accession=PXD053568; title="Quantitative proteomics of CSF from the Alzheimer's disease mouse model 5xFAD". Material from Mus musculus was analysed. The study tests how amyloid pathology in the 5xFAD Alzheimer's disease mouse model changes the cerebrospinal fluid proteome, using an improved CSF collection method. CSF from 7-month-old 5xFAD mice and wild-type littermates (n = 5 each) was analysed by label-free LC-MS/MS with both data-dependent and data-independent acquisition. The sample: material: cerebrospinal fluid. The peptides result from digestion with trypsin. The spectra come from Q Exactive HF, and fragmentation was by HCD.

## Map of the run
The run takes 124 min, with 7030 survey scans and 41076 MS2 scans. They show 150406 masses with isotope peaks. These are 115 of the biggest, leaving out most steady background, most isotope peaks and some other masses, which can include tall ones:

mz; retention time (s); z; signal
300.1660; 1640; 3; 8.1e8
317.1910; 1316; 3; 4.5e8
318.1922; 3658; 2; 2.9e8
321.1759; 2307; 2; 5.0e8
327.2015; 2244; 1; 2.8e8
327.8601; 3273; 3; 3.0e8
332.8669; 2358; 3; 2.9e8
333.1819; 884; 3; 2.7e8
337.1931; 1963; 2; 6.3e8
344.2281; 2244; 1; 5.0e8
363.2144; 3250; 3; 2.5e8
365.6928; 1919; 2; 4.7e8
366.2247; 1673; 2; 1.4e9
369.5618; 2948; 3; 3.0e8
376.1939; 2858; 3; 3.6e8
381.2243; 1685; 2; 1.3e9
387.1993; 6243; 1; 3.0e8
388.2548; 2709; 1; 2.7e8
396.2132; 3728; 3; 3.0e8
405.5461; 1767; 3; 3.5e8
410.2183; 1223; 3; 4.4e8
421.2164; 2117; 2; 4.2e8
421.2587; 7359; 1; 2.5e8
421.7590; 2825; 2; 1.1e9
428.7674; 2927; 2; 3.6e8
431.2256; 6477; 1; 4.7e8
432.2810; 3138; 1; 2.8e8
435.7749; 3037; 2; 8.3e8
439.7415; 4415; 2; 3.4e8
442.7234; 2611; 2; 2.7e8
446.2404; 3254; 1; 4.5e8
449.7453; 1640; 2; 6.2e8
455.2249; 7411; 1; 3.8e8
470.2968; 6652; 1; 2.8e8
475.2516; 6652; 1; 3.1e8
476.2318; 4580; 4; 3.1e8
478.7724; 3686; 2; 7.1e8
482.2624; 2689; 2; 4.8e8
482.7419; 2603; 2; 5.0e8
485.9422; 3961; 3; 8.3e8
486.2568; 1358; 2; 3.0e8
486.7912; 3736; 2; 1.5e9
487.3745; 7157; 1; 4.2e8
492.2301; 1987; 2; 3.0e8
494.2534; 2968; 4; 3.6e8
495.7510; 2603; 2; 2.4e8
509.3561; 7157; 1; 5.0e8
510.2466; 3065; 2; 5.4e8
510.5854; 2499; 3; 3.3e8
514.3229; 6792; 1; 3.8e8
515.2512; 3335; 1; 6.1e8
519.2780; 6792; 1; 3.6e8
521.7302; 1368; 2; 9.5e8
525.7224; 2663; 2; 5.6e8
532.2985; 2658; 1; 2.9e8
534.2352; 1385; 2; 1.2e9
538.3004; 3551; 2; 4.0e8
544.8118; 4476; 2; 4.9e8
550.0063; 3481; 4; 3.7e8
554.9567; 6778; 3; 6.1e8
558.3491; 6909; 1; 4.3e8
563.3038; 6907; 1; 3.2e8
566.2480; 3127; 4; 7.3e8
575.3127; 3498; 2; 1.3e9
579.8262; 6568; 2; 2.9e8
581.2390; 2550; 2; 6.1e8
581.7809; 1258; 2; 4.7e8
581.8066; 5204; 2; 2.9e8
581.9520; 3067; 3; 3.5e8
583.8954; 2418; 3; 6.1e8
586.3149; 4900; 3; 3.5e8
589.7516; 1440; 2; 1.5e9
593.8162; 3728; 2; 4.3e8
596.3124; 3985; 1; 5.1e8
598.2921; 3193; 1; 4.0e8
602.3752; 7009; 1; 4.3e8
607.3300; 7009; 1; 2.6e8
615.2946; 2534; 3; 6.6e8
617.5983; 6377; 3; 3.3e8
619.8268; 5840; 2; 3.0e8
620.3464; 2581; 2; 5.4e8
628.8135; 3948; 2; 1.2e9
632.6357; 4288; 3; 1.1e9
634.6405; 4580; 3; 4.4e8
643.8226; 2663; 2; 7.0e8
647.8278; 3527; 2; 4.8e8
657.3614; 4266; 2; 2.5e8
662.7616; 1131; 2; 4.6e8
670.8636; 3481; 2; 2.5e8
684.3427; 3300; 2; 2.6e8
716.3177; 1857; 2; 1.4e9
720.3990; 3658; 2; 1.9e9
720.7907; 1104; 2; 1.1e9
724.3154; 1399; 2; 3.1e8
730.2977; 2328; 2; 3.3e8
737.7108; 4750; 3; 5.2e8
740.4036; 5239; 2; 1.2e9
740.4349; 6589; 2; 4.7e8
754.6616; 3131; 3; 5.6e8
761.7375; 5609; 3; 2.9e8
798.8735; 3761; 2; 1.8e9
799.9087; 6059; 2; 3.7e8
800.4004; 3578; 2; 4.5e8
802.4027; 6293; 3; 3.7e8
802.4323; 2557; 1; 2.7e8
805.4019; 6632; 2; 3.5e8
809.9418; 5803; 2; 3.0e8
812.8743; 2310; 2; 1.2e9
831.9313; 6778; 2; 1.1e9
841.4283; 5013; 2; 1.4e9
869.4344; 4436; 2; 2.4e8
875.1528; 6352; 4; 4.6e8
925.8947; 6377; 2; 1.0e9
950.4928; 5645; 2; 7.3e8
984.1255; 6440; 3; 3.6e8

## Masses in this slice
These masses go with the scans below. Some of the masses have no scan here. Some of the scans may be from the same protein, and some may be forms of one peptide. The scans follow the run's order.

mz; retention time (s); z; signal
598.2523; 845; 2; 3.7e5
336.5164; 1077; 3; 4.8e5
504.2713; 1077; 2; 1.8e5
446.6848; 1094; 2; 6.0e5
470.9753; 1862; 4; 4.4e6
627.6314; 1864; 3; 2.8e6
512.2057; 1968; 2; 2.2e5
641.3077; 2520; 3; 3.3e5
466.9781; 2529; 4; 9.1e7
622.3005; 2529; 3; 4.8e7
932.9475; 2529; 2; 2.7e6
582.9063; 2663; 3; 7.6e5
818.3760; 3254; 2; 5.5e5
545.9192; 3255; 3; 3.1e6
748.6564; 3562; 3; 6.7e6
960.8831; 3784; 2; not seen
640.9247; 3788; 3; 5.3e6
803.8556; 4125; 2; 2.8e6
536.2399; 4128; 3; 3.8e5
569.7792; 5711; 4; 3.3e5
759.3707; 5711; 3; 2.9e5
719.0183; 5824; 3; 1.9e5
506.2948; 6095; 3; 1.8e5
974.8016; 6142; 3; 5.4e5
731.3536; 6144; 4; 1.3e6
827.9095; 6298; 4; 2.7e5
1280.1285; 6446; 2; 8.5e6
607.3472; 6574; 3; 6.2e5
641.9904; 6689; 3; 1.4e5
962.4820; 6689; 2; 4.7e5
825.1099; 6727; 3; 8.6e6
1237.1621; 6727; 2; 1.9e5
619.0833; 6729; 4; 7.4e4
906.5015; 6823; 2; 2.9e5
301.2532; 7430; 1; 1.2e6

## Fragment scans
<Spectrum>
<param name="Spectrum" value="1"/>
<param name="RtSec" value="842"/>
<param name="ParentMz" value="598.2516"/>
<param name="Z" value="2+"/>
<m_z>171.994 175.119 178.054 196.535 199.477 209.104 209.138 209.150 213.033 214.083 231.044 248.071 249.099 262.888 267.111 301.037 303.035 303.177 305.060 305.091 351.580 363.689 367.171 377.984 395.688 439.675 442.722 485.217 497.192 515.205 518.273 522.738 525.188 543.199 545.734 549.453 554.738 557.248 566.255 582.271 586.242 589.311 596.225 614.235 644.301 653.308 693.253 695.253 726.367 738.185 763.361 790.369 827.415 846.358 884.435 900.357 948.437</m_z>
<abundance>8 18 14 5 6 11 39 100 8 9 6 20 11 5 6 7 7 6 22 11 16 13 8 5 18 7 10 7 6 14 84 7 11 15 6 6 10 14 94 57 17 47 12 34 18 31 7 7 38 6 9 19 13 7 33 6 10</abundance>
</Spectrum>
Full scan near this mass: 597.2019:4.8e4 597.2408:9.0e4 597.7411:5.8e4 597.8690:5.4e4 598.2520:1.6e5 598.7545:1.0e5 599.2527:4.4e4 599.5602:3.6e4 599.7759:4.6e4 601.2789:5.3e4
Interpreted peaks: 175.119 = y1 +R, 485.217 = y3 +YM[Oxidation], 582.271 = y4 +P, 653.308 = y5 +A, 790.369 = y6 +H, 395.688 = y6++, 948.437 = y8 +GT, 554.738 = y9++ +C[Carbamidomethyl], 248.071 = b2 +SC[Carbamidomethyl], 305.091 = b3 +G, 543.199 = b5 +TH, 614.235 = b6 +A, 518.273 = y4-CH4SO, 589.311 = y5-CH4SO, 726.367 = y6-CH4SO, 363.689 = y6-CH4SO++, 827.415 = y7-CH4SO, 884.435 = y8-CH4SO, 522.738 = y9-CH4SO++, 545.734 = y9-H2O++, 525.188 = b5-H2O, 596.225 = b6-H2O, 515.205 = a5, 586.242 = a6, 566.255 = prec-CH4SO++, 367.171 = GTHA internal
Peptide: SC[Carbamidomethyl]GTHAPYM[Oxidation]R
P(correct): 0.98
Source protein: Autotaxin (Enpp2, Q9R1E6)

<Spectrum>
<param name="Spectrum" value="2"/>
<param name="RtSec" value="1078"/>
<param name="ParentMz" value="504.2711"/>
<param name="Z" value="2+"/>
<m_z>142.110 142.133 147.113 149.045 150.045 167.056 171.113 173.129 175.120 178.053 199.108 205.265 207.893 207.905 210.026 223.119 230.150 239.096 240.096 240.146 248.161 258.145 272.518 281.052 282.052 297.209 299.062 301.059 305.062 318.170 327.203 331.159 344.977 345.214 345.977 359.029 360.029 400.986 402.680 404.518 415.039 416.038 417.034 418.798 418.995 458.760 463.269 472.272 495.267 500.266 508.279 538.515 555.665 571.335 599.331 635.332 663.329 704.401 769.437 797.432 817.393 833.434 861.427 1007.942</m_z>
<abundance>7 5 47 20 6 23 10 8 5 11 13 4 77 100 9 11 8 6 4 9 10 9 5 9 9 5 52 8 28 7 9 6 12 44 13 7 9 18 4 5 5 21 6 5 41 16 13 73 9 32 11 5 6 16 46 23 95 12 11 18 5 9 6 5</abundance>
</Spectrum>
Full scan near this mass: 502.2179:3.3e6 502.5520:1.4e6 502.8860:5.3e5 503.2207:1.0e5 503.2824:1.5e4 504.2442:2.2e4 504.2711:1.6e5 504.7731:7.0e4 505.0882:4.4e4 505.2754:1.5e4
Interpreted peaks: 147.113 = y1 +K, 248.161 = y2 +T, 345.214 = y3 +P, 508.279 = y4 +Y, 704.401 = y6 +PV, 500.266 = b4, 663.329 = b5 +Y, 861.427 = b7 +PT, 230.150 = y2-H2O, 327.203 = y3-H2O, 240.146 = b2-CH4SO, 599.331 = b5-CH4SO, 797.432 = b7-CH4SO, 472.272 = a4, 635.332 = a5, 833.434 = a7, 495.267 = prec-H2O++
Peptide: M[Oxidation]RPVYPTK
P(correct): 0.99
Source protein: Autotaxin (Enpp2, Q9R1E6)

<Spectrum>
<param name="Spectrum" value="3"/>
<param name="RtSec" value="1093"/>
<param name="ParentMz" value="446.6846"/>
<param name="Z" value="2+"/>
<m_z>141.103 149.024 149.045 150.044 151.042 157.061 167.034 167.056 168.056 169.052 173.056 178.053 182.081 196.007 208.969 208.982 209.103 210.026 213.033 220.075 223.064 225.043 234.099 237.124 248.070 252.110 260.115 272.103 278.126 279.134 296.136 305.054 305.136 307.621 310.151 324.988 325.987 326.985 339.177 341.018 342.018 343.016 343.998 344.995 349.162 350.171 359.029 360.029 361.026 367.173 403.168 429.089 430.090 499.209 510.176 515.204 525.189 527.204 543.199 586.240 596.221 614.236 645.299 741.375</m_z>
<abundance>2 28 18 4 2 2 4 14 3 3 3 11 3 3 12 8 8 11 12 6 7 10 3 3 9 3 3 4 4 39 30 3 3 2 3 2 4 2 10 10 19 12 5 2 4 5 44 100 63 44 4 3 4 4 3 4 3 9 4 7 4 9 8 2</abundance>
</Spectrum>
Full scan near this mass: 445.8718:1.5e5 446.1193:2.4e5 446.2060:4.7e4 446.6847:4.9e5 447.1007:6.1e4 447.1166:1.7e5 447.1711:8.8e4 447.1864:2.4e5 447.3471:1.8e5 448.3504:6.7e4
Against scan 1, this peptide measures about 303.13 Da lighter. The peaks in common include scan 1's b2, b5 and b6. Shifted by that mass, divided by the ion's charge: scan 1's y3 to 182.081 (y1 here), y4 to 279.134 (y2 here), y5 to 350.171 (y3 here), y8 to 645.299 (y6 here), y9++ to 403.168 (y7++ here).
Interpreted peaks: 182.081 = y1 +Y, 279.134 = y2 +P, 350.171 = y3 +A, 645.299 = y6 +GTH, 403.168 = y7++ +C[Carbamidomethyl], 248.070 = b2 +SC[Carbamidomethyl], 543.199 = b5 +GTH, 272.103 = b5++, 614.236 = b6 +A, 307.621 = b6++, 525.189 = b5-H2O, 596.221 = b6-H2O, 220.075 = a2, 515.204 = a5, 586.240 = a6
Peptide: SC[Carbamidomethyl]GTHAPY
P(correct): 0.60
Source protein: Autotaxin (Enpp2, Q9R1E6), if the peptide is right

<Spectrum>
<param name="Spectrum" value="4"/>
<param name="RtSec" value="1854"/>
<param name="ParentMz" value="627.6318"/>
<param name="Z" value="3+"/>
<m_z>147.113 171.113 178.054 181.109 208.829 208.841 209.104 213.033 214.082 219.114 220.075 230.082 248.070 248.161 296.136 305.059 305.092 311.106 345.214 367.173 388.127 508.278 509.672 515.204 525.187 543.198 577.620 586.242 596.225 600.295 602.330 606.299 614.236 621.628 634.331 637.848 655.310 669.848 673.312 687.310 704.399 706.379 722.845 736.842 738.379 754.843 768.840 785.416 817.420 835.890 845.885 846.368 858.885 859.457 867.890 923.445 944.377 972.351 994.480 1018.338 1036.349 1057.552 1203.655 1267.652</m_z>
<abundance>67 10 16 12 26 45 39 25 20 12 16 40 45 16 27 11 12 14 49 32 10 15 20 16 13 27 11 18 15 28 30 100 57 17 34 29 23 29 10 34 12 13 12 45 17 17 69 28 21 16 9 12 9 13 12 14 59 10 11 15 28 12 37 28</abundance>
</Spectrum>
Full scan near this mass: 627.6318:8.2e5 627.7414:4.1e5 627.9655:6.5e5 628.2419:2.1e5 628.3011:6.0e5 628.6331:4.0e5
Compared with scan 1, this peptide measures about 685.38 Da heavier. Recurring here: that scan's b2, b3, b5 and b6. Moved by the same mass, divided by the ion's charge: that scan's y4 to 1267.652 (y10 here), y6++ to 738.379 (y12++ here).
Interpreted peaks: 147.113 = y1 +K, 248.161 = y2 +T, 345.214 = y3 +P, 508.278 = y4 +Y, 704.399 = y6 +PV, 1267.652 = y10, 634.331 = y10++, 669.848 = y11++ +A, 738.379 = y12++ +H, 817.420 = y14++ +GT, 248.070 = b2 +SC[Carbamidomethyl], 305.092 = b3 +G, 543.198 = b5 +TH, 614.236 = b6 +A, 687.310 = b12++, 768.840 = b13++ +Y, 867.890 = b15++ +PT, 1203.655 = y10-CH4SO, 602.330 = y10-CH4SO++, 637.848 = y11-CH4SO++, 706.379 = y12-CH4SO++, 785.416 = y14-CH4SO++, 388.127 = b4-H2O, 525.187 = b5-H2O, 596.225 = b6-H2O, 858.885 = b15-H2O++, 220.075 = a2, 515.204 = a5, 586.242 = a6, 606.299 = prec-CH4SO+++, 621.628 = prec-H2O+++, 296.136 = GTH internal, 367.173 = GTHA internal
Peptide: SC[Carbamidomethyl]GTHAPYM[Oxidation]RPVYPTK
P(correct): 0.99
Source protein: Autotaxin (Enpp2, Q9R1E6)

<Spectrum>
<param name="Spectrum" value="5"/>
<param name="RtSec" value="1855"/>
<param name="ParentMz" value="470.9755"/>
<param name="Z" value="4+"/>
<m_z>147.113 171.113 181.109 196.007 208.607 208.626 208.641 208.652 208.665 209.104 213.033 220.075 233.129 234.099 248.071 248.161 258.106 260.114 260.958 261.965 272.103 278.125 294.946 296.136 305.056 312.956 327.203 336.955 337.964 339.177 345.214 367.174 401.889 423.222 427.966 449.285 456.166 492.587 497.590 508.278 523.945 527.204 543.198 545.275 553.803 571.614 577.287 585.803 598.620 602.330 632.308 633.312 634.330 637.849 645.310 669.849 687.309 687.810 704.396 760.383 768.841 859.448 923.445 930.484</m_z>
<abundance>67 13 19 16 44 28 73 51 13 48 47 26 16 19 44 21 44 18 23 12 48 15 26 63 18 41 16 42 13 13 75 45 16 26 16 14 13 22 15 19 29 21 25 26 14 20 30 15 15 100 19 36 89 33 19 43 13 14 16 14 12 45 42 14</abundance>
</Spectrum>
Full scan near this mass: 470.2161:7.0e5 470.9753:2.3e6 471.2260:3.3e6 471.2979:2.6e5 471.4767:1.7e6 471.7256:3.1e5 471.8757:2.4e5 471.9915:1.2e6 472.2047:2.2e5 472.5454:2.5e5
The same neutral mass as scan 4, at another charge and at about the same time. Shared peaks include that scan's b13++, y1, y2, y3, y4, y6, y10++ and y11++.
Interpreted peaks: 147.113 = y1 +K, 248.161 = y2 +T, 345.214 = y3 +P, 508.278 = y4 +Y, 704.396 = y6 +PV, 585.803 = y9++ +YM[Oxidation]R, 634.330 = y10++ +P, 423.222 = y10+++, 669.849 = y11++ +A, 492.587 = y12+++ +H, 545.275 = y14+++ +GT, 598.620 = y15+++ +C[Carbamidomethyl], 248.071 = b2 +SC[Carbamidomethyl], 543.198 = b5 +GTH, 272.103 = b5++, 687.309 = b12++, 768.841 = b13++ +Y, 327.203 = y3-H2O, 553.803 = y9-CH4SO++, 577.287 = y9-NH3++, 602.330 = y10-CH4SO++, 637.849 = y11-CH4SO++, 220.075 = a2, 278.125 = GTH-H2O internal, 296.136 = GTH internal, 367.174 = GTHA internal, 456.166 = C[Carbamidomethyl]GTH internal, 760.383 = PYM[Oxidation]RPV internal, 687.810 = b12++ isotope
Peptide: SC[Carbamidomethyl]GTHAPYM[Oxidation]RPVYPTK
P(correct): 0.99
Source protein: Autotaxin (Enpp2, Q9R1E6)

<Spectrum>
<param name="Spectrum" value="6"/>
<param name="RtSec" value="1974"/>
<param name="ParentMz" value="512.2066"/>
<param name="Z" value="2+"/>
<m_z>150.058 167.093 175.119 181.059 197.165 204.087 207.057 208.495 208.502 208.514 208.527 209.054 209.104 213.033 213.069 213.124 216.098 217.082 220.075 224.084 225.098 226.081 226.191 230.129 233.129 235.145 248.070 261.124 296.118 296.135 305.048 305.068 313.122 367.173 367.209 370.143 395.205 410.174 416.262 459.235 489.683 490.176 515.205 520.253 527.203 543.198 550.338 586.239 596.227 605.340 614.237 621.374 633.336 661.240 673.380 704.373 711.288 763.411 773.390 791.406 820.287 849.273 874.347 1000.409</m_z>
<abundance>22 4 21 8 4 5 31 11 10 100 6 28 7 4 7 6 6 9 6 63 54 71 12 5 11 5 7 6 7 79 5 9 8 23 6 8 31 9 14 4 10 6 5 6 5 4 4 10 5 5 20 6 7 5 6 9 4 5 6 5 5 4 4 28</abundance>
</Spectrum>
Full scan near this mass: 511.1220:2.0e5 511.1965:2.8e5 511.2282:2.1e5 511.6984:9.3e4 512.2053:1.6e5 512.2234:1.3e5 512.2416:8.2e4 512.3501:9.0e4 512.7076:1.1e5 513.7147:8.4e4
Relative to scan 1, the neutral mass is about 172.09 Da lighter. The peaks in common include that scan's b2, b5 and b6. Moved by the same mass: scan 1's y3 to 313.122 (y2 here), y4 to 410.174 (y3 here).
Interpreted peaks: 150.058 = y1 +M, 313.122 = y2 +Y, 410.174 = y3 +P, 248.070 = b2 +SC[Carbamidomethyl], 543.198 = b5 +GTH, 614.237 = b6 +A, 711.288 = b7 +P, 874.347 = b8 +Y, 596.227 = b6-H2O, 220.075 = a2, 515.205 = a5, 586.239 = a6
Peptide: SC[Carbamidomethyl]GTHAPYM
P(correct): 0.70
Source protein: Autotaxin (Enpp2, Q9R1E6), if the peptide is right

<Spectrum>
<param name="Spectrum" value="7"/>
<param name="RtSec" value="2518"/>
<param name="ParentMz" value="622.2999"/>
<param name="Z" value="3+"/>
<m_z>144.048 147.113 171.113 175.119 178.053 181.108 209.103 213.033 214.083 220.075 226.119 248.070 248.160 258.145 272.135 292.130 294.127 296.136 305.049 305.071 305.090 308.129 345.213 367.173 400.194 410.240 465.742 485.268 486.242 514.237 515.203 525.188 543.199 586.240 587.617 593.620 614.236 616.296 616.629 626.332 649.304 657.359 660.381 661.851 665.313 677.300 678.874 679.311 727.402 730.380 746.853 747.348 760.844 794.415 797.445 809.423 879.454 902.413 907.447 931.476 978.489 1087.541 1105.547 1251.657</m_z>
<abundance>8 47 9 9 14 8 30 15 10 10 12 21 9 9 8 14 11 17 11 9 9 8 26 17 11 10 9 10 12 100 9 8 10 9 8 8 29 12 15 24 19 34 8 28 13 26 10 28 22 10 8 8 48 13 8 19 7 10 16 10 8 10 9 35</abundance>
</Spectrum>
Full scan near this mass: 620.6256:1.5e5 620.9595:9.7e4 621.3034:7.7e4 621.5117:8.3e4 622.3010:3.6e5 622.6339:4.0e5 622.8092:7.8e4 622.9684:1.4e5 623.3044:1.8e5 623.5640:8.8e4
Against scan 5, the neutral mass is about 16.00 Da lighter. Shared peaks include that scan's b2, b5, y1, y2 and y3. Moved by the same mass, divided by the ion's charge: that scan's b12++ to 679.311, b13++ to 760.844, y10++ to 626.332, y11++ to 661.851.
Interpreted peaks: 147.113 = y1 +K, 248.160 = y2 +T, 345.213 = y3 +P, 1251.657 = y10, 626.332 = y10++, 661.851 = y11++ +A, 730.380 = y12++ +H, 248.070 = b2 +SC[Carbamidomethyl], 305.090 = b3 +G, 543.199 = b5 +TH, 614.236 = b6 +A, 679.311 = b12++, 760.844 = b13++ +Y, 525.188 = b5-H2O, 220.075 = a2, 515.203 = a5, 586.240 = a6, 616.296 = prec-H2O+++, 616.629 = prec-NH3+++, 296.136 = GTH internal, 367.173 = GTHA internal
Peptide: SC[Carbamidomethyl]GTHAPYMRPVYPTK
P(correct): 0.99
Source protein: Autotaxin (Enpp2, Q9R1E6)

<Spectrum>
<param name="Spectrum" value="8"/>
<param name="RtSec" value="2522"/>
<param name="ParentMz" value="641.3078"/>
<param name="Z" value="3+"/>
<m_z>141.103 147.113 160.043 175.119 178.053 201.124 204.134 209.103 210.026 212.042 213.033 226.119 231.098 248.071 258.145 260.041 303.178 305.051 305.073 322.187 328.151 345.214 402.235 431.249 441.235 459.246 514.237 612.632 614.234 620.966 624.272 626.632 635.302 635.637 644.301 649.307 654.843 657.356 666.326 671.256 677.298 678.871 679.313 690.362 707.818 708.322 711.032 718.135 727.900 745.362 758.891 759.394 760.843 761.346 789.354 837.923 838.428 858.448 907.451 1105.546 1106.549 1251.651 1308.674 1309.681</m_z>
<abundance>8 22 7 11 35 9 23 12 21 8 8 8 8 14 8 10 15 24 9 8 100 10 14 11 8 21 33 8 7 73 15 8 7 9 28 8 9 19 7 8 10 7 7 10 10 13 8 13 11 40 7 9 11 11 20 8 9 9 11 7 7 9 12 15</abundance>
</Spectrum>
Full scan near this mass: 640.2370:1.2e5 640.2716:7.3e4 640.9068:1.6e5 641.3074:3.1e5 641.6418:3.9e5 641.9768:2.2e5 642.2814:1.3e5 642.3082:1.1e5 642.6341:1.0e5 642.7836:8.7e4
Interpreted peaks: 204.134 = y1 +K[Carbamidomethyl], 402.235 = y3 +PT, 1308.674 = y10, 654.843 = y10++, 690.362 = y11++ +A, 758.891 = y12++ +H, 837.923 = y14++ +GT, 248.071 = b2 +SC[Carbamidomethyl], 614.234 = b6, 679.313 = b12++, 760.843 = b13++ +Y, 635.302 = prec-H2O+++, 635.637 = prec-NH3+++, 759.394 = y12++ isotope, 761.346 = b13++ isotope, 838.428 = y14++ isotope, 1309.681 = y10 isotope
Peptide: SC[Carbamidomethyl]GTHAPYMRPVYPTK[Carbamidomethyl]
P(correct): 0.25
Other contenders: SC[Carbamidomethyl]GTHAPYM[Carbamidomethyl]RPVYPTK, 0.10
Source protein: Autotaxin (Enpp2, Q9R1E6), if the peptide is right

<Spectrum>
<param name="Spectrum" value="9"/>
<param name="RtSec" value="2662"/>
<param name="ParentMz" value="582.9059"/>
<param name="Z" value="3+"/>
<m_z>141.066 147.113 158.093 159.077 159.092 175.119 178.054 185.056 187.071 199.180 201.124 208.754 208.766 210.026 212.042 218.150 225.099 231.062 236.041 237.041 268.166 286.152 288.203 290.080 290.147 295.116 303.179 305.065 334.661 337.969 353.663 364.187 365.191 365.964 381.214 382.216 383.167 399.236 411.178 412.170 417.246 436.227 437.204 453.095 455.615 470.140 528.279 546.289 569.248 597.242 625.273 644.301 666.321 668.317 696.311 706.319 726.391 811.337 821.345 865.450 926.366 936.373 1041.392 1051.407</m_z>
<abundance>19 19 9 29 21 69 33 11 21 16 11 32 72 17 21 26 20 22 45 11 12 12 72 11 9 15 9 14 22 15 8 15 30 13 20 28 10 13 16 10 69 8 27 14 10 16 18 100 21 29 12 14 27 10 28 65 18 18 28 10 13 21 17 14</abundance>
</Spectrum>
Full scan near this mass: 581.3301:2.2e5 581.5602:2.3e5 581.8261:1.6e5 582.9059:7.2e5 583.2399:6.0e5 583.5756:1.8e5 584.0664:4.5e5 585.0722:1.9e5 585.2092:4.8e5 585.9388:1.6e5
Interpreted peaks: 175.119 = y1 +R, 288.203 = y2 +I, 417.246 = y3 +E, 546.289 = y4 +E, 706.319 = y5 +C[Carbamidomethyl], 353.663 = y5++, 821.345 = y6 +D, 411.178 = y6++, 936.373 = y7 +D, 1051.407 = y8 +D, 187.071 = b2 +GE, 597.242 = b5 +SHW, 696.311 = b6 +V, 811.337 = b7 +D, 926.366 = b8 +D, 1041.392 = b9 +D, 158.093 = y1-NH3, 399.236 = y3-H2O, 528.279 = y4-H2O, 159.077 = a2, 569.248 = a5, 668.317 = a6, 225.099 = SH internal, 231.062 = DD internal, 290.080 = C[Carbamidomethyl]E internal, 159.092 = imm(W)
Peptide: GESHWVDDDC[Carbamidomethyl]EEIR
P(correct): 0.99
Source protein: Autotaxin (Enpp2, Q9R1E6)

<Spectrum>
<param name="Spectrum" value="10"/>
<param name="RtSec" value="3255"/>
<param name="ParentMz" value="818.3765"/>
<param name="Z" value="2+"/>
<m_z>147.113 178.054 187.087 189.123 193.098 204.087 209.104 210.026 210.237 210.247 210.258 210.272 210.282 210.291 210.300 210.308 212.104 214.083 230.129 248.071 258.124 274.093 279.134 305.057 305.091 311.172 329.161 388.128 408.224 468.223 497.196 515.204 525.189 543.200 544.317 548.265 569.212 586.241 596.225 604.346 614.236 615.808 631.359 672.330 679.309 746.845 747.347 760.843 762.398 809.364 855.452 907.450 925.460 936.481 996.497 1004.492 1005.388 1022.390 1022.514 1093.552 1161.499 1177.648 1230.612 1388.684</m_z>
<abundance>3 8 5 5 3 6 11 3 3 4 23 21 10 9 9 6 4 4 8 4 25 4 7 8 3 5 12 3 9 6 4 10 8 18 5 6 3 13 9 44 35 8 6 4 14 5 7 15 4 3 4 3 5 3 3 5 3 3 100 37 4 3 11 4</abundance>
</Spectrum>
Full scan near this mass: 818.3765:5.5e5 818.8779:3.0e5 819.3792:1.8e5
Compared with scan 7, the neutral mass is about 229.14 Da lighter. Shared peaks include scan 7's b2, b3, b5, b6, b12++ and b13++. Shifted by that mass, divided by the ion's charge: that scan's y10 to 1022.514 (y8 here), y12++ to 615.808 (y10++ here).
Interpreted peaks: 279.134 = y2 +YP, 631.359 = y5 +RPV, 762.398 = y6 +M, 925.460 = y7 +Y, 1022.514 = y8 +P, 1093.552 = y9 +A, 1230.612 = y10 +H, 615.808 = y10++, 1388.684 = y12 +GT, 248.071 = b2 +SC[Carbamidomethyl], 305.091 = b3 +G, 543.200 = b5 +TH, 614.236 = b6 +A, 1005.388 = b9 +PYM, 1161.499 = b10 +R, 679.309 = b12++ +PV, 760.843 = b13++ +Y, 388.128 = b4-H2O, 525.189 = b5-H2O, 596.225 = b6-H2O, 515.204 = a5, 586.241 = a6, 809.364 = prec-H2O++, 209.104 = HA internal, 548.265 = PYMR internal
Peptide: SC[Carbamidomethyl]GTHAPYMRPVYP
P(correct): 0.99
Source protein: Autotaxin (Enpp2, Q9R1E6)

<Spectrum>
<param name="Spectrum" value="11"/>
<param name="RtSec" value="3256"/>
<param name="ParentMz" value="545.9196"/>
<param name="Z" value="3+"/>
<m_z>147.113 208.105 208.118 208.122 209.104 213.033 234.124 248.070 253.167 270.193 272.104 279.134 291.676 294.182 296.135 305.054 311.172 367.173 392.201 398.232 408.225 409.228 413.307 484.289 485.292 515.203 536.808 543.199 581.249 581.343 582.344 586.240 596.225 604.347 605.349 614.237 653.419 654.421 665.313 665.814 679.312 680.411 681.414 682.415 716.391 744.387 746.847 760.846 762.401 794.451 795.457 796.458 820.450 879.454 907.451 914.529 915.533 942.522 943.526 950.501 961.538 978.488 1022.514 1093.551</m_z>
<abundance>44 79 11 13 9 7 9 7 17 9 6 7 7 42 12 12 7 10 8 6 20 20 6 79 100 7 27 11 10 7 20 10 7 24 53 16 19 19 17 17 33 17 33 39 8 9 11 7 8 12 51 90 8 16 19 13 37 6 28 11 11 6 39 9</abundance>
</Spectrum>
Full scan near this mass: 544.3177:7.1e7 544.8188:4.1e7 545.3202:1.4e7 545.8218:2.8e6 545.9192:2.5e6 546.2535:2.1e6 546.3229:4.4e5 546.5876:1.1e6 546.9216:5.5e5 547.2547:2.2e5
Same neutral mass as scan 10, at another charge and at about the same time. Recurring here: that scan's b5, b6, b12++, b13++, y2, y6, y8 and y9.
Interpreted peaks: 279.134 = y2 +YP, 762.401 = y6, 1022.514 = y8 +PY, 1093.551 = y9 +A, 248.070 = b2 +SC[Carbamidomethyl], 543.199 = b5 +GTH, 272.104 = b5++, 614.237 = b6 +A, 581.249 = b10++, 679.312 = b12++ +PV, 760.846 = b13++ +Y, 596.225 = b6-H2O, 515.203 = a5, 586.240 = a6
Peptide: SC[Carbamidomethyl]GTHAPYMRPVYP
P(correct): 0.90
Source protein: Autotaxin (Enpp2, Q9R1E6)

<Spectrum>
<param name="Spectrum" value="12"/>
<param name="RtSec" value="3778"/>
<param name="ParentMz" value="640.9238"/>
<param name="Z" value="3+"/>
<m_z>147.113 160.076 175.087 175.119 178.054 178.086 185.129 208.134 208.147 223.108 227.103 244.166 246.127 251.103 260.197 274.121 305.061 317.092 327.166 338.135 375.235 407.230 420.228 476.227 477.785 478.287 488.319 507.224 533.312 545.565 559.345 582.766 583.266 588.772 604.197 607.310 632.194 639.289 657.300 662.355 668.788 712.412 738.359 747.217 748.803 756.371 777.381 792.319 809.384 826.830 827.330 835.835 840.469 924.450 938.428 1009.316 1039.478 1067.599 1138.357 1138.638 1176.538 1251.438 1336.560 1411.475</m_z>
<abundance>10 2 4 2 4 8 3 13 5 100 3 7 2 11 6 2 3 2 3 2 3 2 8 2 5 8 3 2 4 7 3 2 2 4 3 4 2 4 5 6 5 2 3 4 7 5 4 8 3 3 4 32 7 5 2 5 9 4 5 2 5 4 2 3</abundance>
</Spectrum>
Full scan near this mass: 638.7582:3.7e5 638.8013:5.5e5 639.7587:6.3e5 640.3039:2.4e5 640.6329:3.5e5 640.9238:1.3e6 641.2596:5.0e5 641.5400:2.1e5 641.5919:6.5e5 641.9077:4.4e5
Interpreted peaks: 147.113 = y1 +K, 260.197 = y2 +L, 420.228 = y3 +C[Carbamidomethyl], 533.312 = y4 +L, 662.355 = y5 +E, 777.381 = y6 +D, 924.450 = y7 +F, 1039.478 = y8 +D, 1176.538 = y9 +H, 588.772 = y9++, 1336.560 = y10 +C[Carbamidomethyl], 668.788 = y10++, 748.803 = y11++ +C[Carbamidomethyl], 792.319 = y12++ +S, 835.835 = y13++ +S, 251.103 = b2 +SY, 338.135 = b3 +S, 826.830 = y13-H2O++, 827.330 = y13-NH3++, 223.108 = a2, 246.127 = LC[Carbamidomethyl]-CO internal, 274.121 = LC[Carbamidomethyl] internal
Peptide: SYSSC[Carbamidomethyl]C[Carbamidomethyl]HDFDELC[Carbamidomethyl]LK
P(correct): 0.99
Source protein: Autotaxin (Enpp2, Q9R1E6)

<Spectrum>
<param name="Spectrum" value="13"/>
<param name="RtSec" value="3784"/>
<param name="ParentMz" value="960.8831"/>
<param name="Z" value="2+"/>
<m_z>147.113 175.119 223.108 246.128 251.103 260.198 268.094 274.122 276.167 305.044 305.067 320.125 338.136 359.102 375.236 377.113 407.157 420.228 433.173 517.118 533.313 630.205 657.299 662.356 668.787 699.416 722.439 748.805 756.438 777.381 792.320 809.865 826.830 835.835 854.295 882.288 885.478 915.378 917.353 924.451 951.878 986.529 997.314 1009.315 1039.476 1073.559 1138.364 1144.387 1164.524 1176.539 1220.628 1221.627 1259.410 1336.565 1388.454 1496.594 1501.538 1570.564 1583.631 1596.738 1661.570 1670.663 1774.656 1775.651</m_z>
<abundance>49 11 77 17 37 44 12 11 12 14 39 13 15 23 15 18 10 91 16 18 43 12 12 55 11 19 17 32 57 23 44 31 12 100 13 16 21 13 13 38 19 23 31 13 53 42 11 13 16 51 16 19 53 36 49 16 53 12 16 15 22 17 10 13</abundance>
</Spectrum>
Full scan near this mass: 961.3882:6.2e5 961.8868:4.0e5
Same neutral mass as scan 12, in a different charge state and at about the same time. Shared peaks include scan 12's y7, y8, y9, y10, y10++, y11++, y12++ and y13++.
Interpreted peaks: 147.113 = y1 +K, 260.198 = y2 +L, 420.228 = y3 +C[Carbamidomethyl], 533.313 = y4 +L, 662.356 = y5 +E, 777.381 = y6 +D, 924.451 = y7 +F, 1039.476 = y8 +D, 1176.539 = y9 +H, 1336.565 = y10 +C[Carbamidomethyl], 668.787 = y10++, 1496.594 = y11 +C[Carbamidomethyl], 748.805 = y11++, 1583.631 = y12 +S, 792.320 = y12++, 1670.663 = y13 +S, 835.835 = y13++, 251.103 = b2 +SY, 338.136 = b3 +S, 882.288 = b7, 997.314 = b8 +D, 1144.387 = b9 +F, 1259.410 = b10 +D, 630.205 = b10++, 1388.454 = b11 +E, 1501.538 = b12 +L, 1661.570 = b13 +C[Carbamidomethyl], 1774.656 = b14 +L, 826.830 = y13-H2O++, 320.125 = b3-H2O, 407.157 = b4-H2O, 223.108 = a2, 854.295 = a7, 951.878 = prec-H2O++, 246.128 = LC[Carbamidomethyl]-CO internal, 274.122 = LC[Carbamidomethyl] internal, 1775.651 = b14 isotope
Peptide: SYSSC[Carbamidomethyl]C[Carbamidomethyl]HDFDELC[Carbamidomethyl]LK
P(correct): 0.99
Source protein: Autotaxin (Enpp2, Q9R1E6)

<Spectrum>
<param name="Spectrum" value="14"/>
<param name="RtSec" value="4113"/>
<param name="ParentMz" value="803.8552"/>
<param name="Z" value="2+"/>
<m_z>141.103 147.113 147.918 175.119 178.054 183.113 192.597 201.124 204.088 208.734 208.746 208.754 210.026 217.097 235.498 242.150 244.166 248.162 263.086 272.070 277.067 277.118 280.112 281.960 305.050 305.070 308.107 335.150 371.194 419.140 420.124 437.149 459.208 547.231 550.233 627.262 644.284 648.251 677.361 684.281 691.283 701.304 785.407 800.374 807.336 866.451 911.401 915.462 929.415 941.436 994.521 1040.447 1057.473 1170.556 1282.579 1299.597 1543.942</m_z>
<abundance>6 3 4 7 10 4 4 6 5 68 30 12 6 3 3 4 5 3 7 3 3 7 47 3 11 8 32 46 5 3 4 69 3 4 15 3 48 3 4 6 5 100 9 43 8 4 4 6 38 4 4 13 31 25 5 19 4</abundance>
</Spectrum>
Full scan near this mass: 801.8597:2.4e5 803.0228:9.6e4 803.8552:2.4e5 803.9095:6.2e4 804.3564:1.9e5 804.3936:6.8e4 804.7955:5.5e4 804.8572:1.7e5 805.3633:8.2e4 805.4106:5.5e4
Interpreted peaks: 175.119 = y1 +R, 335.150 = y2 +C[Carbamidomethyl], 547.231 = y4 +PD, 644.284 = y5 +P, 701.304 = y6 +G, 800.374 = y7 +V, 929.415 = y8 +E, 1057.473 = y9 +Q, 1170.556 = y10 +L, 1299.597 = y11 +E, 308.107 = b2 +C[Carbamidomethyl]F, 437.149 = b3 +E, 550.233 = b4 +L, 807.336 = b6 +QE, 627.262 = y5-NH3, 684.281 = y6-NH3, 911.401 = y8-H2O, 1040.447 = y9-NH3, 1282.579 = y11-NH3, 419.140 = b3-H2O, 280.112 = a2, 242.150 = LQ internal, 277.118 = FE internal, 371.194 = ELQ internal
Peptide: C[Carbamidomethyl]FELQEVGPPDC[Carbamidomethyl]R
P(correct): 0.99
Source protein: Autotaxin (Enpp2, Q9R1E6)

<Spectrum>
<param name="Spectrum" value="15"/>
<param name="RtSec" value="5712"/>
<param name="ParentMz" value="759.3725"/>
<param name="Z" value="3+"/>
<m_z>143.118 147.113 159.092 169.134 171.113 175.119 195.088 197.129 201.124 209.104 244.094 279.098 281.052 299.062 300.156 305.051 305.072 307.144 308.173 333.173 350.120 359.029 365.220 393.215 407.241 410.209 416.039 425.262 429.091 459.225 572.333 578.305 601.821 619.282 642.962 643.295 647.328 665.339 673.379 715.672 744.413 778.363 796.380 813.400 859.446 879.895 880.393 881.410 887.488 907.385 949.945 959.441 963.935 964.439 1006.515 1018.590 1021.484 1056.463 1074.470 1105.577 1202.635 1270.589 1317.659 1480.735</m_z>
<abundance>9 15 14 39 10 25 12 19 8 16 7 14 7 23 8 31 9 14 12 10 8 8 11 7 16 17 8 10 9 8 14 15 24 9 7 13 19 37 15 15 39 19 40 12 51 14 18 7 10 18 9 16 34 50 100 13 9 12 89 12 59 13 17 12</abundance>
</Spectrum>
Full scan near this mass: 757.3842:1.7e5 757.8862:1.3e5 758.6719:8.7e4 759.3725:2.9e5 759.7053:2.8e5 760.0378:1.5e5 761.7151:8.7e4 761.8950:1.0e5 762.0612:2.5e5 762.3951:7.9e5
Interpreted peaks: 175.119 = y1 +R, 425.262 = y3 +HL, 572.333 = y4 +F, 673.379 = y5 +T, 744.413 = y6 +A, 859.446 = y7 +D, 1006.515 = y8 +F, 1105.577 = y9 +V, 1202.635 = y10 +P, 601.821 = y10++, 1317.659 = y11 +D, 1480.735 = y12 +Y, 195.088 = b2 +HG, 308.173 = b3 +I, 407.241 = b4 +V, 578.305 = b6 +GN, 665.339 = b7 +S, 333.173 = b7++, 796.380 = b8 +M, 959.441 = b9 +Y, 1074.470 = b10 +D, 1270.589 = b12 +PV, 647.328 = b7-H2O, 778.363 = b8-H2O, 1056.463 = b10-H2O, 143.118 = GI-CO internal, 169.134 = PV-CO internal, 171.113 = GI internal, 197.129 = PV internal, 279.098 = YD internal, 459.225 = DPVF internal
Peptide: HGIVGNSMYDPVFDATFHLR
P(correct): 0.99
Source protein: Autotaxin (Enpp2, Q9R1E6)

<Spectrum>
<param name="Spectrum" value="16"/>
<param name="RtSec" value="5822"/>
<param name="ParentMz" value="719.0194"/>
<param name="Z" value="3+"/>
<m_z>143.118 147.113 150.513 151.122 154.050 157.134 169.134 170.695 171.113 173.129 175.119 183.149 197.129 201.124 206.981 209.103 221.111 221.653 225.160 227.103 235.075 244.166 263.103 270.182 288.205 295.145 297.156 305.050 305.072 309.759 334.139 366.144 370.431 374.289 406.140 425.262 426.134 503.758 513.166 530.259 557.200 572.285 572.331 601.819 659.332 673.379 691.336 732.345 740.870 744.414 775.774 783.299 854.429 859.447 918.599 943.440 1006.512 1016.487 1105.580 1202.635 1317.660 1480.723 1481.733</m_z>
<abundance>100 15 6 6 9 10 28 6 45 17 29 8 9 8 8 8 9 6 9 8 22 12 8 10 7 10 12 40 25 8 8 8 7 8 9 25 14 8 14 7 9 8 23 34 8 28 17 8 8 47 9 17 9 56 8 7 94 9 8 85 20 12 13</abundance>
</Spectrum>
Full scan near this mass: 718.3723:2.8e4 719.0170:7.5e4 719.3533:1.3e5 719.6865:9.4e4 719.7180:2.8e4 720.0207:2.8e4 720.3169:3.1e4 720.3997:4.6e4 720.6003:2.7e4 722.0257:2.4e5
Against scan 15, this peptide measures about 121.06 Da lighter. Recurring here: that scan's y6, y7, y8, y9, y10, y10++, y11 and y12.
Interpreted peaks: 175.119 = y1 +R, 288.205 = y2 +L, 425.262 = y3 +H, 572.331 = y4 +F, 673.379 = y5 +T, 744.414 = y6 +A, 859.447 = y7 +D, 1006.512 = y8 +F, 503.758 = y8++, 1105.580 = y9 +V, 1202.635 = y10 +P, 601.819 = y10++, 1317.660 = y11 +D, 659.332 = y11++, 1480.723 = y12 +Y, 740.870 = y12++, 943.440 = y16++, 171.113 = b2 +GI, 270.182 = b3 +V, 143.118 = a2, 169.134 = PV-CO internal, 197.129 = PV internal, 235.075 = SM[Oxidation] internal, 263.103 = FD internal, 334.139 = FDA internal, 406.140 = GNSM[Oxidation] internal, 426.134 = M[Oxidation]YD internal, 513.166 = SM[Oxidation]YD internal, 530.259 = PVFDA internal, 1481.733 = y12 isotope
Peptide: GIVGNSM[Oxidation]YDPVFDATFHLR
P(correct): 0.99
Source protein: Autotaxin (Enpp2, Q9R1E6)

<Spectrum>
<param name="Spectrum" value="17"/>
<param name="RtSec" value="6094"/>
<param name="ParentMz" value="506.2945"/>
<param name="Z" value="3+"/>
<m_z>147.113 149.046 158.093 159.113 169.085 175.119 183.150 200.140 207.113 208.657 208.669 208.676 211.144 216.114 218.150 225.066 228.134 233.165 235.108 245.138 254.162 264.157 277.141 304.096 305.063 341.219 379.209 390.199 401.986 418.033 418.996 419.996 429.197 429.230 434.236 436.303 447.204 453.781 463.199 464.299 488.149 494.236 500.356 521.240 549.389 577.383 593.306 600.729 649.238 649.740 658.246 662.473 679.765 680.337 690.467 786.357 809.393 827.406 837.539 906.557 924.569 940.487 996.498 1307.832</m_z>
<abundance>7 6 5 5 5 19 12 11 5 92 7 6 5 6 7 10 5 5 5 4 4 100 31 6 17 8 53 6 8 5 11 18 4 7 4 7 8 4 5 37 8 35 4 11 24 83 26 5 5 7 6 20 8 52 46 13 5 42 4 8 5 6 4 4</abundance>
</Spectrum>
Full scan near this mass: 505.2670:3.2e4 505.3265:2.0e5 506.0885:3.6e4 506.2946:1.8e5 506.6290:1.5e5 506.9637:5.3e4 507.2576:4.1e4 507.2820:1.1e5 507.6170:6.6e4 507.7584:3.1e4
Interpreted peaks: 175.119 = y1 +R, 379.209 = y3 +GF, 494.236 = y4 +D, 593.306 = y5 +V, 680.337 = y6 +S, 827.406 = y7 +F, 940.487 = y8 +I, 254.162 = b2 +RP, 464.299 = b4 +PL, 577.383 = b5 +I, 690.467 = b6 +I, 837.539 = b7 +F, 924.569 = b8 +S, 158.093 = y1-NH3, 809.393 = y7-H2O, 906.557 = b8-H2O, 453.781 = b8-H2O++, 436.303 = a4, 549.389 = a5, 662.473 = a6, 183.150 = PL-CO internal, 207.113 = FS-CO internal, 211.144 = PL internal, 235.108 = FS internal
Peptide: RPPLIIFSVDGFR
P(correct): 0.99
Source protein: Autotaxin (Enpp2, Q9R1E6)

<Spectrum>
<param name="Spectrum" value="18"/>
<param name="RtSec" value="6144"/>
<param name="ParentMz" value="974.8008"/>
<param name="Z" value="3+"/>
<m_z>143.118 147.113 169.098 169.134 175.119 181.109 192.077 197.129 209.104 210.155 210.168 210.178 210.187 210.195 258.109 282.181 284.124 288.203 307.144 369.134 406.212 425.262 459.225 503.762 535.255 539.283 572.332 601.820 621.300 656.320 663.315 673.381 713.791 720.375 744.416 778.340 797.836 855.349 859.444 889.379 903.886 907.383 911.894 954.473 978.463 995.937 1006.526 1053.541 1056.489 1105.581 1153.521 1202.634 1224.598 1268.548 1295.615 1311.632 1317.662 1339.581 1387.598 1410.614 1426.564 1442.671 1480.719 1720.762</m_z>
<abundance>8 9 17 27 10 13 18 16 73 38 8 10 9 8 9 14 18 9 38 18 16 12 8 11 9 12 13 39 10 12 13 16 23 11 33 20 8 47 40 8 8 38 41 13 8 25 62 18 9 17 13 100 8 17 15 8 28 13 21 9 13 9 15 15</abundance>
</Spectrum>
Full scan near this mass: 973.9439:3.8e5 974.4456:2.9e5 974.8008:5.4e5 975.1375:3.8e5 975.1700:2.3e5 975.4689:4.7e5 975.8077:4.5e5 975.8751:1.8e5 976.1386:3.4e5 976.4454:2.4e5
Relative to scan 15, this peptide measures about 646.28 Da heavier. The peaks in common include that scan's y5, y6, y7, y9, y10, y10++, y11 and y12. Moved by the same mass, divided by the ion's charge: scan 15's b3 to 954.473 (b9 here), b4 to 1053.541 (b10 here), b6 to 1224.598 (b12 here), b7 to 1311.632 (b13 here), b7++ to 656.320 (b13++ here).
Interpreted peaks: 175.119 = y1 +R, 288.203 = y2 +L, 425.262 = y3 +H, 572.332 = y4 +F, 673.381 = y5 +T, 744.416 = y6 +A, 859.444 = y7 +D, 503.762 = y8++ +F, 1105.581 = y9 +V, 1202.634 = y10 +P, 601.820 = y10++, 1317.662 = y11 +D, 1480.719 = y12 +Y, 954.473 = b9, 1053.541 = b10 +V, 1224.598 = b12 +GN, 1311.632 = b13 +S, 656.320 = b13++, 1442.671 = b14 +M, 1720.762 = b16 +YD, 143.118 = a2, 459.225 = DPVF internal, 621.300 = PESHGI internal
Peptide: GLYPESHGIVGNSMYDPVFDATFHLR
P(correct): 0.99
Source protein: Autotaxin (Enpp2, Q9R1E6)

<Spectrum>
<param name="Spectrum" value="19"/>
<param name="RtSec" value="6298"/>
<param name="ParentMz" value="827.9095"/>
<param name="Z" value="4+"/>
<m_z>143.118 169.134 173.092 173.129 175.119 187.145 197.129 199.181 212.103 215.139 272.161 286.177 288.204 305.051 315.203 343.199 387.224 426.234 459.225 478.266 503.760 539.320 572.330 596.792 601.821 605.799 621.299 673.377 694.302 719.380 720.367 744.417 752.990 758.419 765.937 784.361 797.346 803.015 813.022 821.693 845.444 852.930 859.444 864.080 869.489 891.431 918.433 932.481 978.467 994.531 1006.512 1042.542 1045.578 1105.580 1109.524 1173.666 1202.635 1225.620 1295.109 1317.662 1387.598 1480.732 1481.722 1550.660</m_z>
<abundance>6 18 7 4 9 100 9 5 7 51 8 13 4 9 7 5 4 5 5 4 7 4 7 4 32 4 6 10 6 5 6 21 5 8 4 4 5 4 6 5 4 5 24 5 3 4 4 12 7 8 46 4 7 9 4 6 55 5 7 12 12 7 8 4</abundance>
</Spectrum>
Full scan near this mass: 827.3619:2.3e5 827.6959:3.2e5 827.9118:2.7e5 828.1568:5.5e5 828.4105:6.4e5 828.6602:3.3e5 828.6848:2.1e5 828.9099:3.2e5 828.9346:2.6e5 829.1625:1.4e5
Compared with scan 18, the neutral mass is about 386.23 Da heavier. The peaks in common include scan 18's y6, y7, y8++, y9, y10, y10++, y11 and y12.
Interpreted peaks: 175.119 = y1 +R, 288.204 = y2 +L, 572.330 = y4 +FH, 673.377 = y5 +T, 744.417 = y6 +A, 859.444 = y7 +D, 1006.512 = y8 +F, 503.760 = y8++, 1105.580 = y9 +V, 1202.635 = y10 +P, 601.821 = y10++, 1317.662 = y11 +D, 1480.732 = y12 +Y, 1295.109 = y23++, 215.139 = b2 +TL, 286.177 = b3 +A, 387.224 = b4 +T, 197.129 = b2-H2O, 426.234 = b5-H2O, 539.320 = b6-H2O, 187.145 = a2, 173.092 = AT internal, 272.161 = TGL internal, 343.199 = LATG internal, 459.225 = DPVF internal, 621.299 = PESHGI internal, 1481.722 = y12 isotope
Peptide: TLATGLYPESHGIVGNSMYDPVFDATFHLR
P(correct): 0.99
Source protein: Autotaxin (Enpp2, Q9R1E6)

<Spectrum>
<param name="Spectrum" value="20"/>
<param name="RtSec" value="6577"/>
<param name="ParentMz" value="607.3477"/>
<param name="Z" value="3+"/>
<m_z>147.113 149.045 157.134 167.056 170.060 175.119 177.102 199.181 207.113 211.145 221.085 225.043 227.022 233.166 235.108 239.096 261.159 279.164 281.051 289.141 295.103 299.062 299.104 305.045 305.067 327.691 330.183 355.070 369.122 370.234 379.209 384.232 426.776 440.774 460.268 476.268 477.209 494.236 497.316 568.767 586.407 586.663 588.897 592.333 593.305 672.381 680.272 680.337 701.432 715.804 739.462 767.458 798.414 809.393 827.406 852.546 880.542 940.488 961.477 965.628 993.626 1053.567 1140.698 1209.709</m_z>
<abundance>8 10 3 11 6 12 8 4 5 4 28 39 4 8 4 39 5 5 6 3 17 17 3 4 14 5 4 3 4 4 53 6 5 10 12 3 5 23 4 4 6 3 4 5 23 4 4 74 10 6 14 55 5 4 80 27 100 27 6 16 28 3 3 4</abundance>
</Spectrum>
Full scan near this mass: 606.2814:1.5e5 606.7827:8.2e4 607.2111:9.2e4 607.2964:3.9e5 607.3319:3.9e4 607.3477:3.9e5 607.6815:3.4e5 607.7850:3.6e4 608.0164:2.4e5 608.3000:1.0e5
Compared with scan 17, this peptide measures about 303.16 Da heavier. Shared peaks include scan 17's y1, y3, y4, y5, y6, y7 and y8. Shifted by that mass: scan 17's b4 to 767.458 (b7 here), b5 to 880.542 (b8 here), b6 to 993.626 (b9 here), b7 to 1140.698 (b10 here).
Interpreted peaks: 175.119 = y1 +R, 379.209 = y3 +GF, 494.236 = y4 +D, 593.305 = y5 +V, 680.337 = y6 +S, 827.406 = y7 +F, 940.488 = y8 +I, 1053.567 = y9 +I, 460.268 = b4, 279.164 = b5++ +P, 327.691 = b6++ +P, 767.458 = b7 +L, 384.232 = b7++, 880.542 = b8 +I, 440.774 = b8++, 993.626 = b9 +I, 497.316 = b9++, 1140.698 = b10 +F, 477.209 = y4-NH3, 809.393 = y7-H2O, 1209.709 = b11-H2O, 177.102 = a2, 739.462 = a7, 852.546 = a8, 965.628 = a9, 207.113 = FS-CO internal, 211.145 = PL internal, 233.166 = IF-CO internal, 235.108 = FS internal, 261.159 = IF internal
Peptide: GFVRPPLIIFSVDGFR
P(correct): 0.99
Source protein: Autotaxin (Enpp2, Q9R1E6)

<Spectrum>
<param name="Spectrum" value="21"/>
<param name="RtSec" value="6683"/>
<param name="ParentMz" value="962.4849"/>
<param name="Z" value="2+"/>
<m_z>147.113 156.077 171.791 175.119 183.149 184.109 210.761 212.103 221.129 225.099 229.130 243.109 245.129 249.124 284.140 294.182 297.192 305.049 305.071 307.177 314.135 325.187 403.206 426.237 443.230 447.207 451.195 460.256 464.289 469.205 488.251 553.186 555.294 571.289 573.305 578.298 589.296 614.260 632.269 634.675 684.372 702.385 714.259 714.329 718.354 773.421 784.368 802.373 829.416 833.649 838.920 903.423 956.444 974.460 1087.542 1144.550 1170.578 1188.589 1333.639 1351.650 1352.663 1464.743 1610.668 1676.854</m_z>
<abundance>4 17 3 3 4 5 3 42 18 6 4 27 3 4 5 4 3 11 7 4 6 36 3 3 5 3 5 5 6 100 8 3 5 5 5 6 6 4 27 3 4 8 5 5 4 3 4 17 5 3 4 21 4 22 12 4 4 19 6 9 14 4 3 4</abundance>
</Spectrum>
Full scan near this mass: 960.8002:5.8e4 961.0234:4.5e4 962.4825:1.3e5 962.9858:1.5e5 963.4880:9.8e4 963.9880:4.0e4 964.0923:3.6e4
Interpreted peaks: 156.077 = y1 +H, 243.109 = y2 +S, 469.205 = y4 +PE, 632.269 = y5 +Y, 802.373 = y7 +GL, 903.423 = y8 +T, 974.460 = y9 +A, 1087.542 = y10 +L, 1188.589 = y11 +T, 1351.650 = y12 +Y, 1464.743 = y13 +L, 249.124 = b2 +TF, 573.305 = b5 +PNL, 225.099 = y2-H2O, 451.195 = y4-H2O, 614.260 = y5-H2O, 784.368 = y7-H2O, 956.444 = y9-H2O, 1170.578 = y11-H2O, 1333.639 = y12-H2O, 829.416 = y15-H2O++, 555.294 = b5-H2O, 718.354 = b6-H2O, 221.129 = a2, 184.109 = PN-CO internal, 212.103 = PN internal, 245.129 = FP internal, 314.135 = PES internal, 325.187 = PNL internal, 488.251 = PNLY internal, 589.296 = PNLYT internal, 702.385 = PNLYTL internal, 1352.663 = y12 isotope
Peptide: TFPNLYTLATGLYPESH
P(correct): 0.99
Source protein: Autotaxin (Enpp2, Q9R1E6)

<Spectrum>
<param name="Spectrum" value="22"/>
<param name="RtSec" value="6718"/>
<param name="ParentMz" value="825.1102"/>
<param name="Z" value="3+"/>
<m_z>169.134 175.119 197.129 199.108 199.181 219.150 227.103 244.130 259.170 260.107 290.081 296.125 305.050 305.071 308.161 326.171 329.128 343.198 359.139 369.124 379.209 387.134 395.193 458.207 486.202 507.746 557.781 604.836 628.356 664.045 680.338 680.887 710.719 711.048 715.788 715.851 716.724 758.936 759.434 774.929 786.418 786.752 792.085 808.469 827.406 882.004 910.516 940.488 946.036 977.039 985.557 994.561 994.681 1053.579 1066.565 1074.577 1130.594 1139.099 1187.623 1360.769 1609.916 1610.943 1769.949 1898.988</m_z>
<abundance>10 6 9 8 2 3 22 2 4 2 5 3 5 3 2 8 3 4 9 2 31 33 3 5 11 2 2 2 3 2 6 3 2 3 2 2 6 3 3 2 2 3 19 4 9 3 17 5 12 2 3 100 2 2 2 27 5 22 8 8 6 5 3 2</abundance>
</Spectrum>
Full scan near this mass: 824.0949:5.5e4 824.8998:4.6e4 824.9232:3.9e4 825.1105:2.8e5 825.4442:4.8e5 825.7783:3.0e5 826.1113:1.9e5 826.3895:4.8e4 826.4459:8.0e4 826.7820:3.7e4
Relative to scan 20, this peptide measures about 653.29 Da heavier. The peaks in common include that scan's y1, y3, y6, y7, y8 and y9.
Interpreted peaks: 175.119 = y1 +R, 379.209 = y3 +GF, 680.338 = y6 +SVD, 827.406 = y7 +F, 940.488 = y8 +I, 1053.579 = y9 +I, 1360.769 = y12 +PPL, 680.887 = y12++, 758.936 = y13++ +R, 808.469 = y14++ +V, 882.004 = y15++ +F, 910.516 = y16++ +G, 946.036 = y17++ +A, 994.561 = y18++ +P, 1074.577 = y19++ +C[Carbamidomethyl], 716.724 = y19+++, 1139.099 = y20++ +E, 1187.623 = y21++ +P, 792.085 = y21+++, 197.129 = b2 +VP, 326.171 = b3 +E, 486.202 = b4 +C[Carbamidomethyl], 985.557 = y18-H2O++, 1130.594 = y20-NH3++, 308.161 = b3-H2O, 169.134 = a2, 458.207 = a4, 199.108 = PE-CO internal, 227.103 = PE internal, 290.081 = EC[Carbamidomethyl] internal, 329.128 = C[Carbamidomethyl]PA internal, 369.124 = PEC[Carbamidomethyl]-H2O internal, 387.134 = PEC[Carbamidomethyl] internal, 628.356 = PAGFVR internal, 759.434 = y13++ isotope
Peptide: VPEC[Carbamidomethyl]PAGFVRPPLIIFSVDGFR
P(correct): 0.99
Source protein: Autotaxin (Enpp2, Q9R1E6)

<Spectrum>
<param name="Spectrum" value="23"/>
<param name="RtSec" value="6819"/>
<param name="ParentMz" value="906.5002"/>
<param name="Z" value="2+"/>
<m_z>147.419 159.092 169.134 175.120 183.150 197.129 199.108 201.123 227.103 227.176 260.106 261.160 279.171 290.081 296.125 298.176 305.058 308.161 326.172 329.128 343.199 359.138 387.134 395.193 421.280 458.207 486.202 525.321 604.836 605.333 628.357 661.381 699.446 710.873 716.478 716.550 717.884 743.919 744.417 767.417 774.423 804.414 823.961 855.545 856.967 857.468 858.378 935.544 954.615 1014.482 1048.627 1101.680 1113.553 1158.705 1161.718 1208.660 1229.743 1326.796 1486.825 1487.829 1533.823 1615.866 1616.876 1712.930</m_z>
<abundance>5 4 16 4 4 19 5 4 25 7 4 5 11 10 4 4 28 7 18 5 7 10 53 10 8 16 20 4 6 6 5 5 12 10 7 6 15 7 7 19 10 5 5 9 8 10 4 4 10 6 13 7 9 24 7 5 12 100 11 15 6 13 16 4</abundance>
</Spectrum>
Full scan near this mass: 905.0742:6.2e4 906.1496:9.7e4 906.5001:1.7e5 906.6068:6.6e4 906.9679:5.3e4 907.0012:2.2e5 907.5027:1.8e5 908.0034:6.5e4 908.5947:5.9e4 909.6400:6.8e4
Compared with scan 22, the neutral mass is about 661.32 Da lighter. Recurring here: scan 22's b2, b3 and b4. Moved by the same mass, divided by the ion's charge: scan 22's y8 to 279.171 (y2 here), y12 to 699.446 (y6 here), y19++ to 743.919 (y13++ here), y21++ to 856.967 (y15++ here).
Interpreted peaks: 279.171 = y2 +IF, 699.446 = y6, 855.545 = y7 +R, 954.615 = y8 +V, 1101.680 = y9 +F, 1158.705 = y10 +G, 1229.743 = y11 +A, 1326.796 = y12 +P, 1486.825 = y13 +C[Carbamidomethyl], 743.919 = y13++, 1615.866 = y14 +E, 1712.930 = y15 +P, 856.967 = y15++, 197.129 = b2 +VP, 326.172 = b3 +E, 486.202 = b4 +C[Carbamidomethyl], 858.378 = b8, 1113.553 = b10 +VR, 710.873 = b13++ +PPL, 1533.823 = b14 +I, 767.417 = b14++, 823.961 = b15++ +I, 261.160 = y2-H2O, 308.161 = b3-H2O, 169.134 = a2, 298.176 = a3, 458.207 = a4, 199.108 = PE-CO internal, 227.103 = PE internal, 227.176 = LI internal, 290.081 = EC[Carbamidomethyl] internal, 329.128 = C[Carbamidomethyl]PA internal, 387.134 = PEC[Carbamidomethyl] internal, 421.280 = PPLI internal, 628.357 = PAGFVR internal, 744.417 = y13++ isotope, 857.468 = y15++ isotope, 1487.829 = y13 isotope, 1616.876 = y14 isotope
Peptide: VPEC[Carbamidomethyl]PAGFVRPPLIIF
P(correct): 0.99
Source protein: Autotaxin (Enpp2, Q9R1E6)

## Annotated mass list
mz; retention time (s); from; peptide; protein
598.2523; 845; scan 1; SC[Carbamidomethyl]GTHAPYM[Oxidation]R; Enpp2
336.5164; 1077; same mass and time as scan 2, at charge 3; M[Oxidation]RPVYPTK; Enpp2
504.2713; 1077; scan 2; M[Oxidation]RPVYPTK; Enpp2
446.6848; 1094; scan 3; SC[Carbamidomethyl]GTHAPY (uncertain); Enpp2, if the peptide is right
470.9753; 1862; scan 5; SC[Carbamidomethyl]GTHAPYM[Oxidation]RPVYPTK; Enpp2
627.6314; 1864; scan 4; SC[Carbamidomethyl]GTHAPYM[Oxidation]RPVYPTK; Enpp2
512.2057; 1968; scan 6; SC[Carbamidomethyl]GTHAPYM (uncertain); Enpp2, if the peptide is right
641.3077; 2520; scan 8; SC[Carbamidomethyl]GTHAPYMRPVYPTK[Carbamidomethyl] (only a guess); Enpp2, if the peptide is right
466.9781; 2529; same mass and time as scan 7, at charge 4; SC[Carbamidomethyl]GTHAPYMRPVYPTK; Enpp2
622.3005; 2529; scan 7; SC[Carbamidomethyl]GTHAPYMRPVYPTK; Enpp2
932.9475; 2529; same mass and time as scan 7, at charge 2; SC[Carbamidomethyl]GTHAPYMRPVYPTK; Enpp2
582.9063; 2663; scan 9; GESHWVDDDC[Carbamidomethyl]EEIR; Enpp2
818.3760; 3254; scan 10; SC[Carbamidomethyl]GTHAPYMRPVYP; Enpp2
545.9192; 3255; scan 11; SC[Carbamidomethyl]GTHAPYMRPVYP; Enpp2
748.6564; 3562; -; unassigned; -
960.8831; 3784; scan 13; SYSSC[Carbamidomethyl]C[Carbamidomethyl]HDFDELC[Carbamidomethyl]LK; Enpp2
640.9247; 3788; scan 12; SYSSC[Carbamidomethyl]C[Carbamidomethyl]HDFDELC[Carbamidomethyl]LK; Enpp2
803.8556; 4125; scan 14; C[Carbamidomethyl]FELQEVGPPDC[Carbamidomethyl]R; Enpp2
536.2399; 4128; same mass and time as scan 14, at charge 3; C[Carbamidomethyl]FELQEVGPPDC[Carbamidomethyl]R; Enpp2
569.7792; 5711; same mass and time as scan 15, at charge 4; HGIVGNSMYDPVFDATFHLR; Enpp2
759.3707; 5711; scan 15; HGIVGNSMYDPVFDATFHLR; Enpp2
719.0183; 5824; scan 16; GIVGNSM[Oxidation]YDPVFDATFHLR; Enpp2
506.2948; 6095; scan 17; RPPLIIFSVDGFR; Enpp2
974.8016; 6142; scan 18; GLYPESHGIVGNSMYDPVFDATFHLR; Enpp2
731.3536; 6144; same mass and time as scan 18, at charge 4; GLYPESHGIVGNSMYDPVFDATFHLR; Enpp2
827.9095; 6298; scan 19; TLATGLYPESHGIVGNSMYDPVFDATFHLR; Enpp2
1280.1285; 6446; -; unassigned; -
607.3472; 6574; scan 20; GFVRPPLIIFSVDGFR; Enpp2
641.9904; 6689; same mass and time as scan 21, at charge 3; TFPNLYTLATGLYPESH; Enpp2
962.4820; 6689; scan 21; TFPNLYTLATGLYPESH; Enpp2
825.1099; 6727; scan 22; VPEC[Carbamidomethyl]PAGFVRPPLIIFSVDGFR; Enpp2
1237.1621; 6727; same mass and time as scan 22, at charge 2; VPEC[Carbamidomethyl]PAGFVRPPLIIFSVDGFR; Enpp2
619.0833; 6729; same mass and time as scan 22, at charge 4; VPEC[Carbamidomethyl]PAGFVRPPLIIFSVDGFR; Enpp2
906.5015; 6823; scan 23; VPEC[Carbamidomethyl]PAGFVRPPLIIF; Enpp2
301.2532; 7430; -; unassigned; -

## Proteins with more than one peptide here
- Scans 1, 2, 4, 5, 7, 9, 10, 11, 12, 13, 14, 15, 16, 17, 18, 19, 20, 21, 22 and 23: 16 peptides of Autotaxin (Enpp2, Q9R1E6). These scans cover residues 62-74, 81-95, 139-174 and 193-244 of its 862 residues. Scans 3, 6 and 8 may belong here too.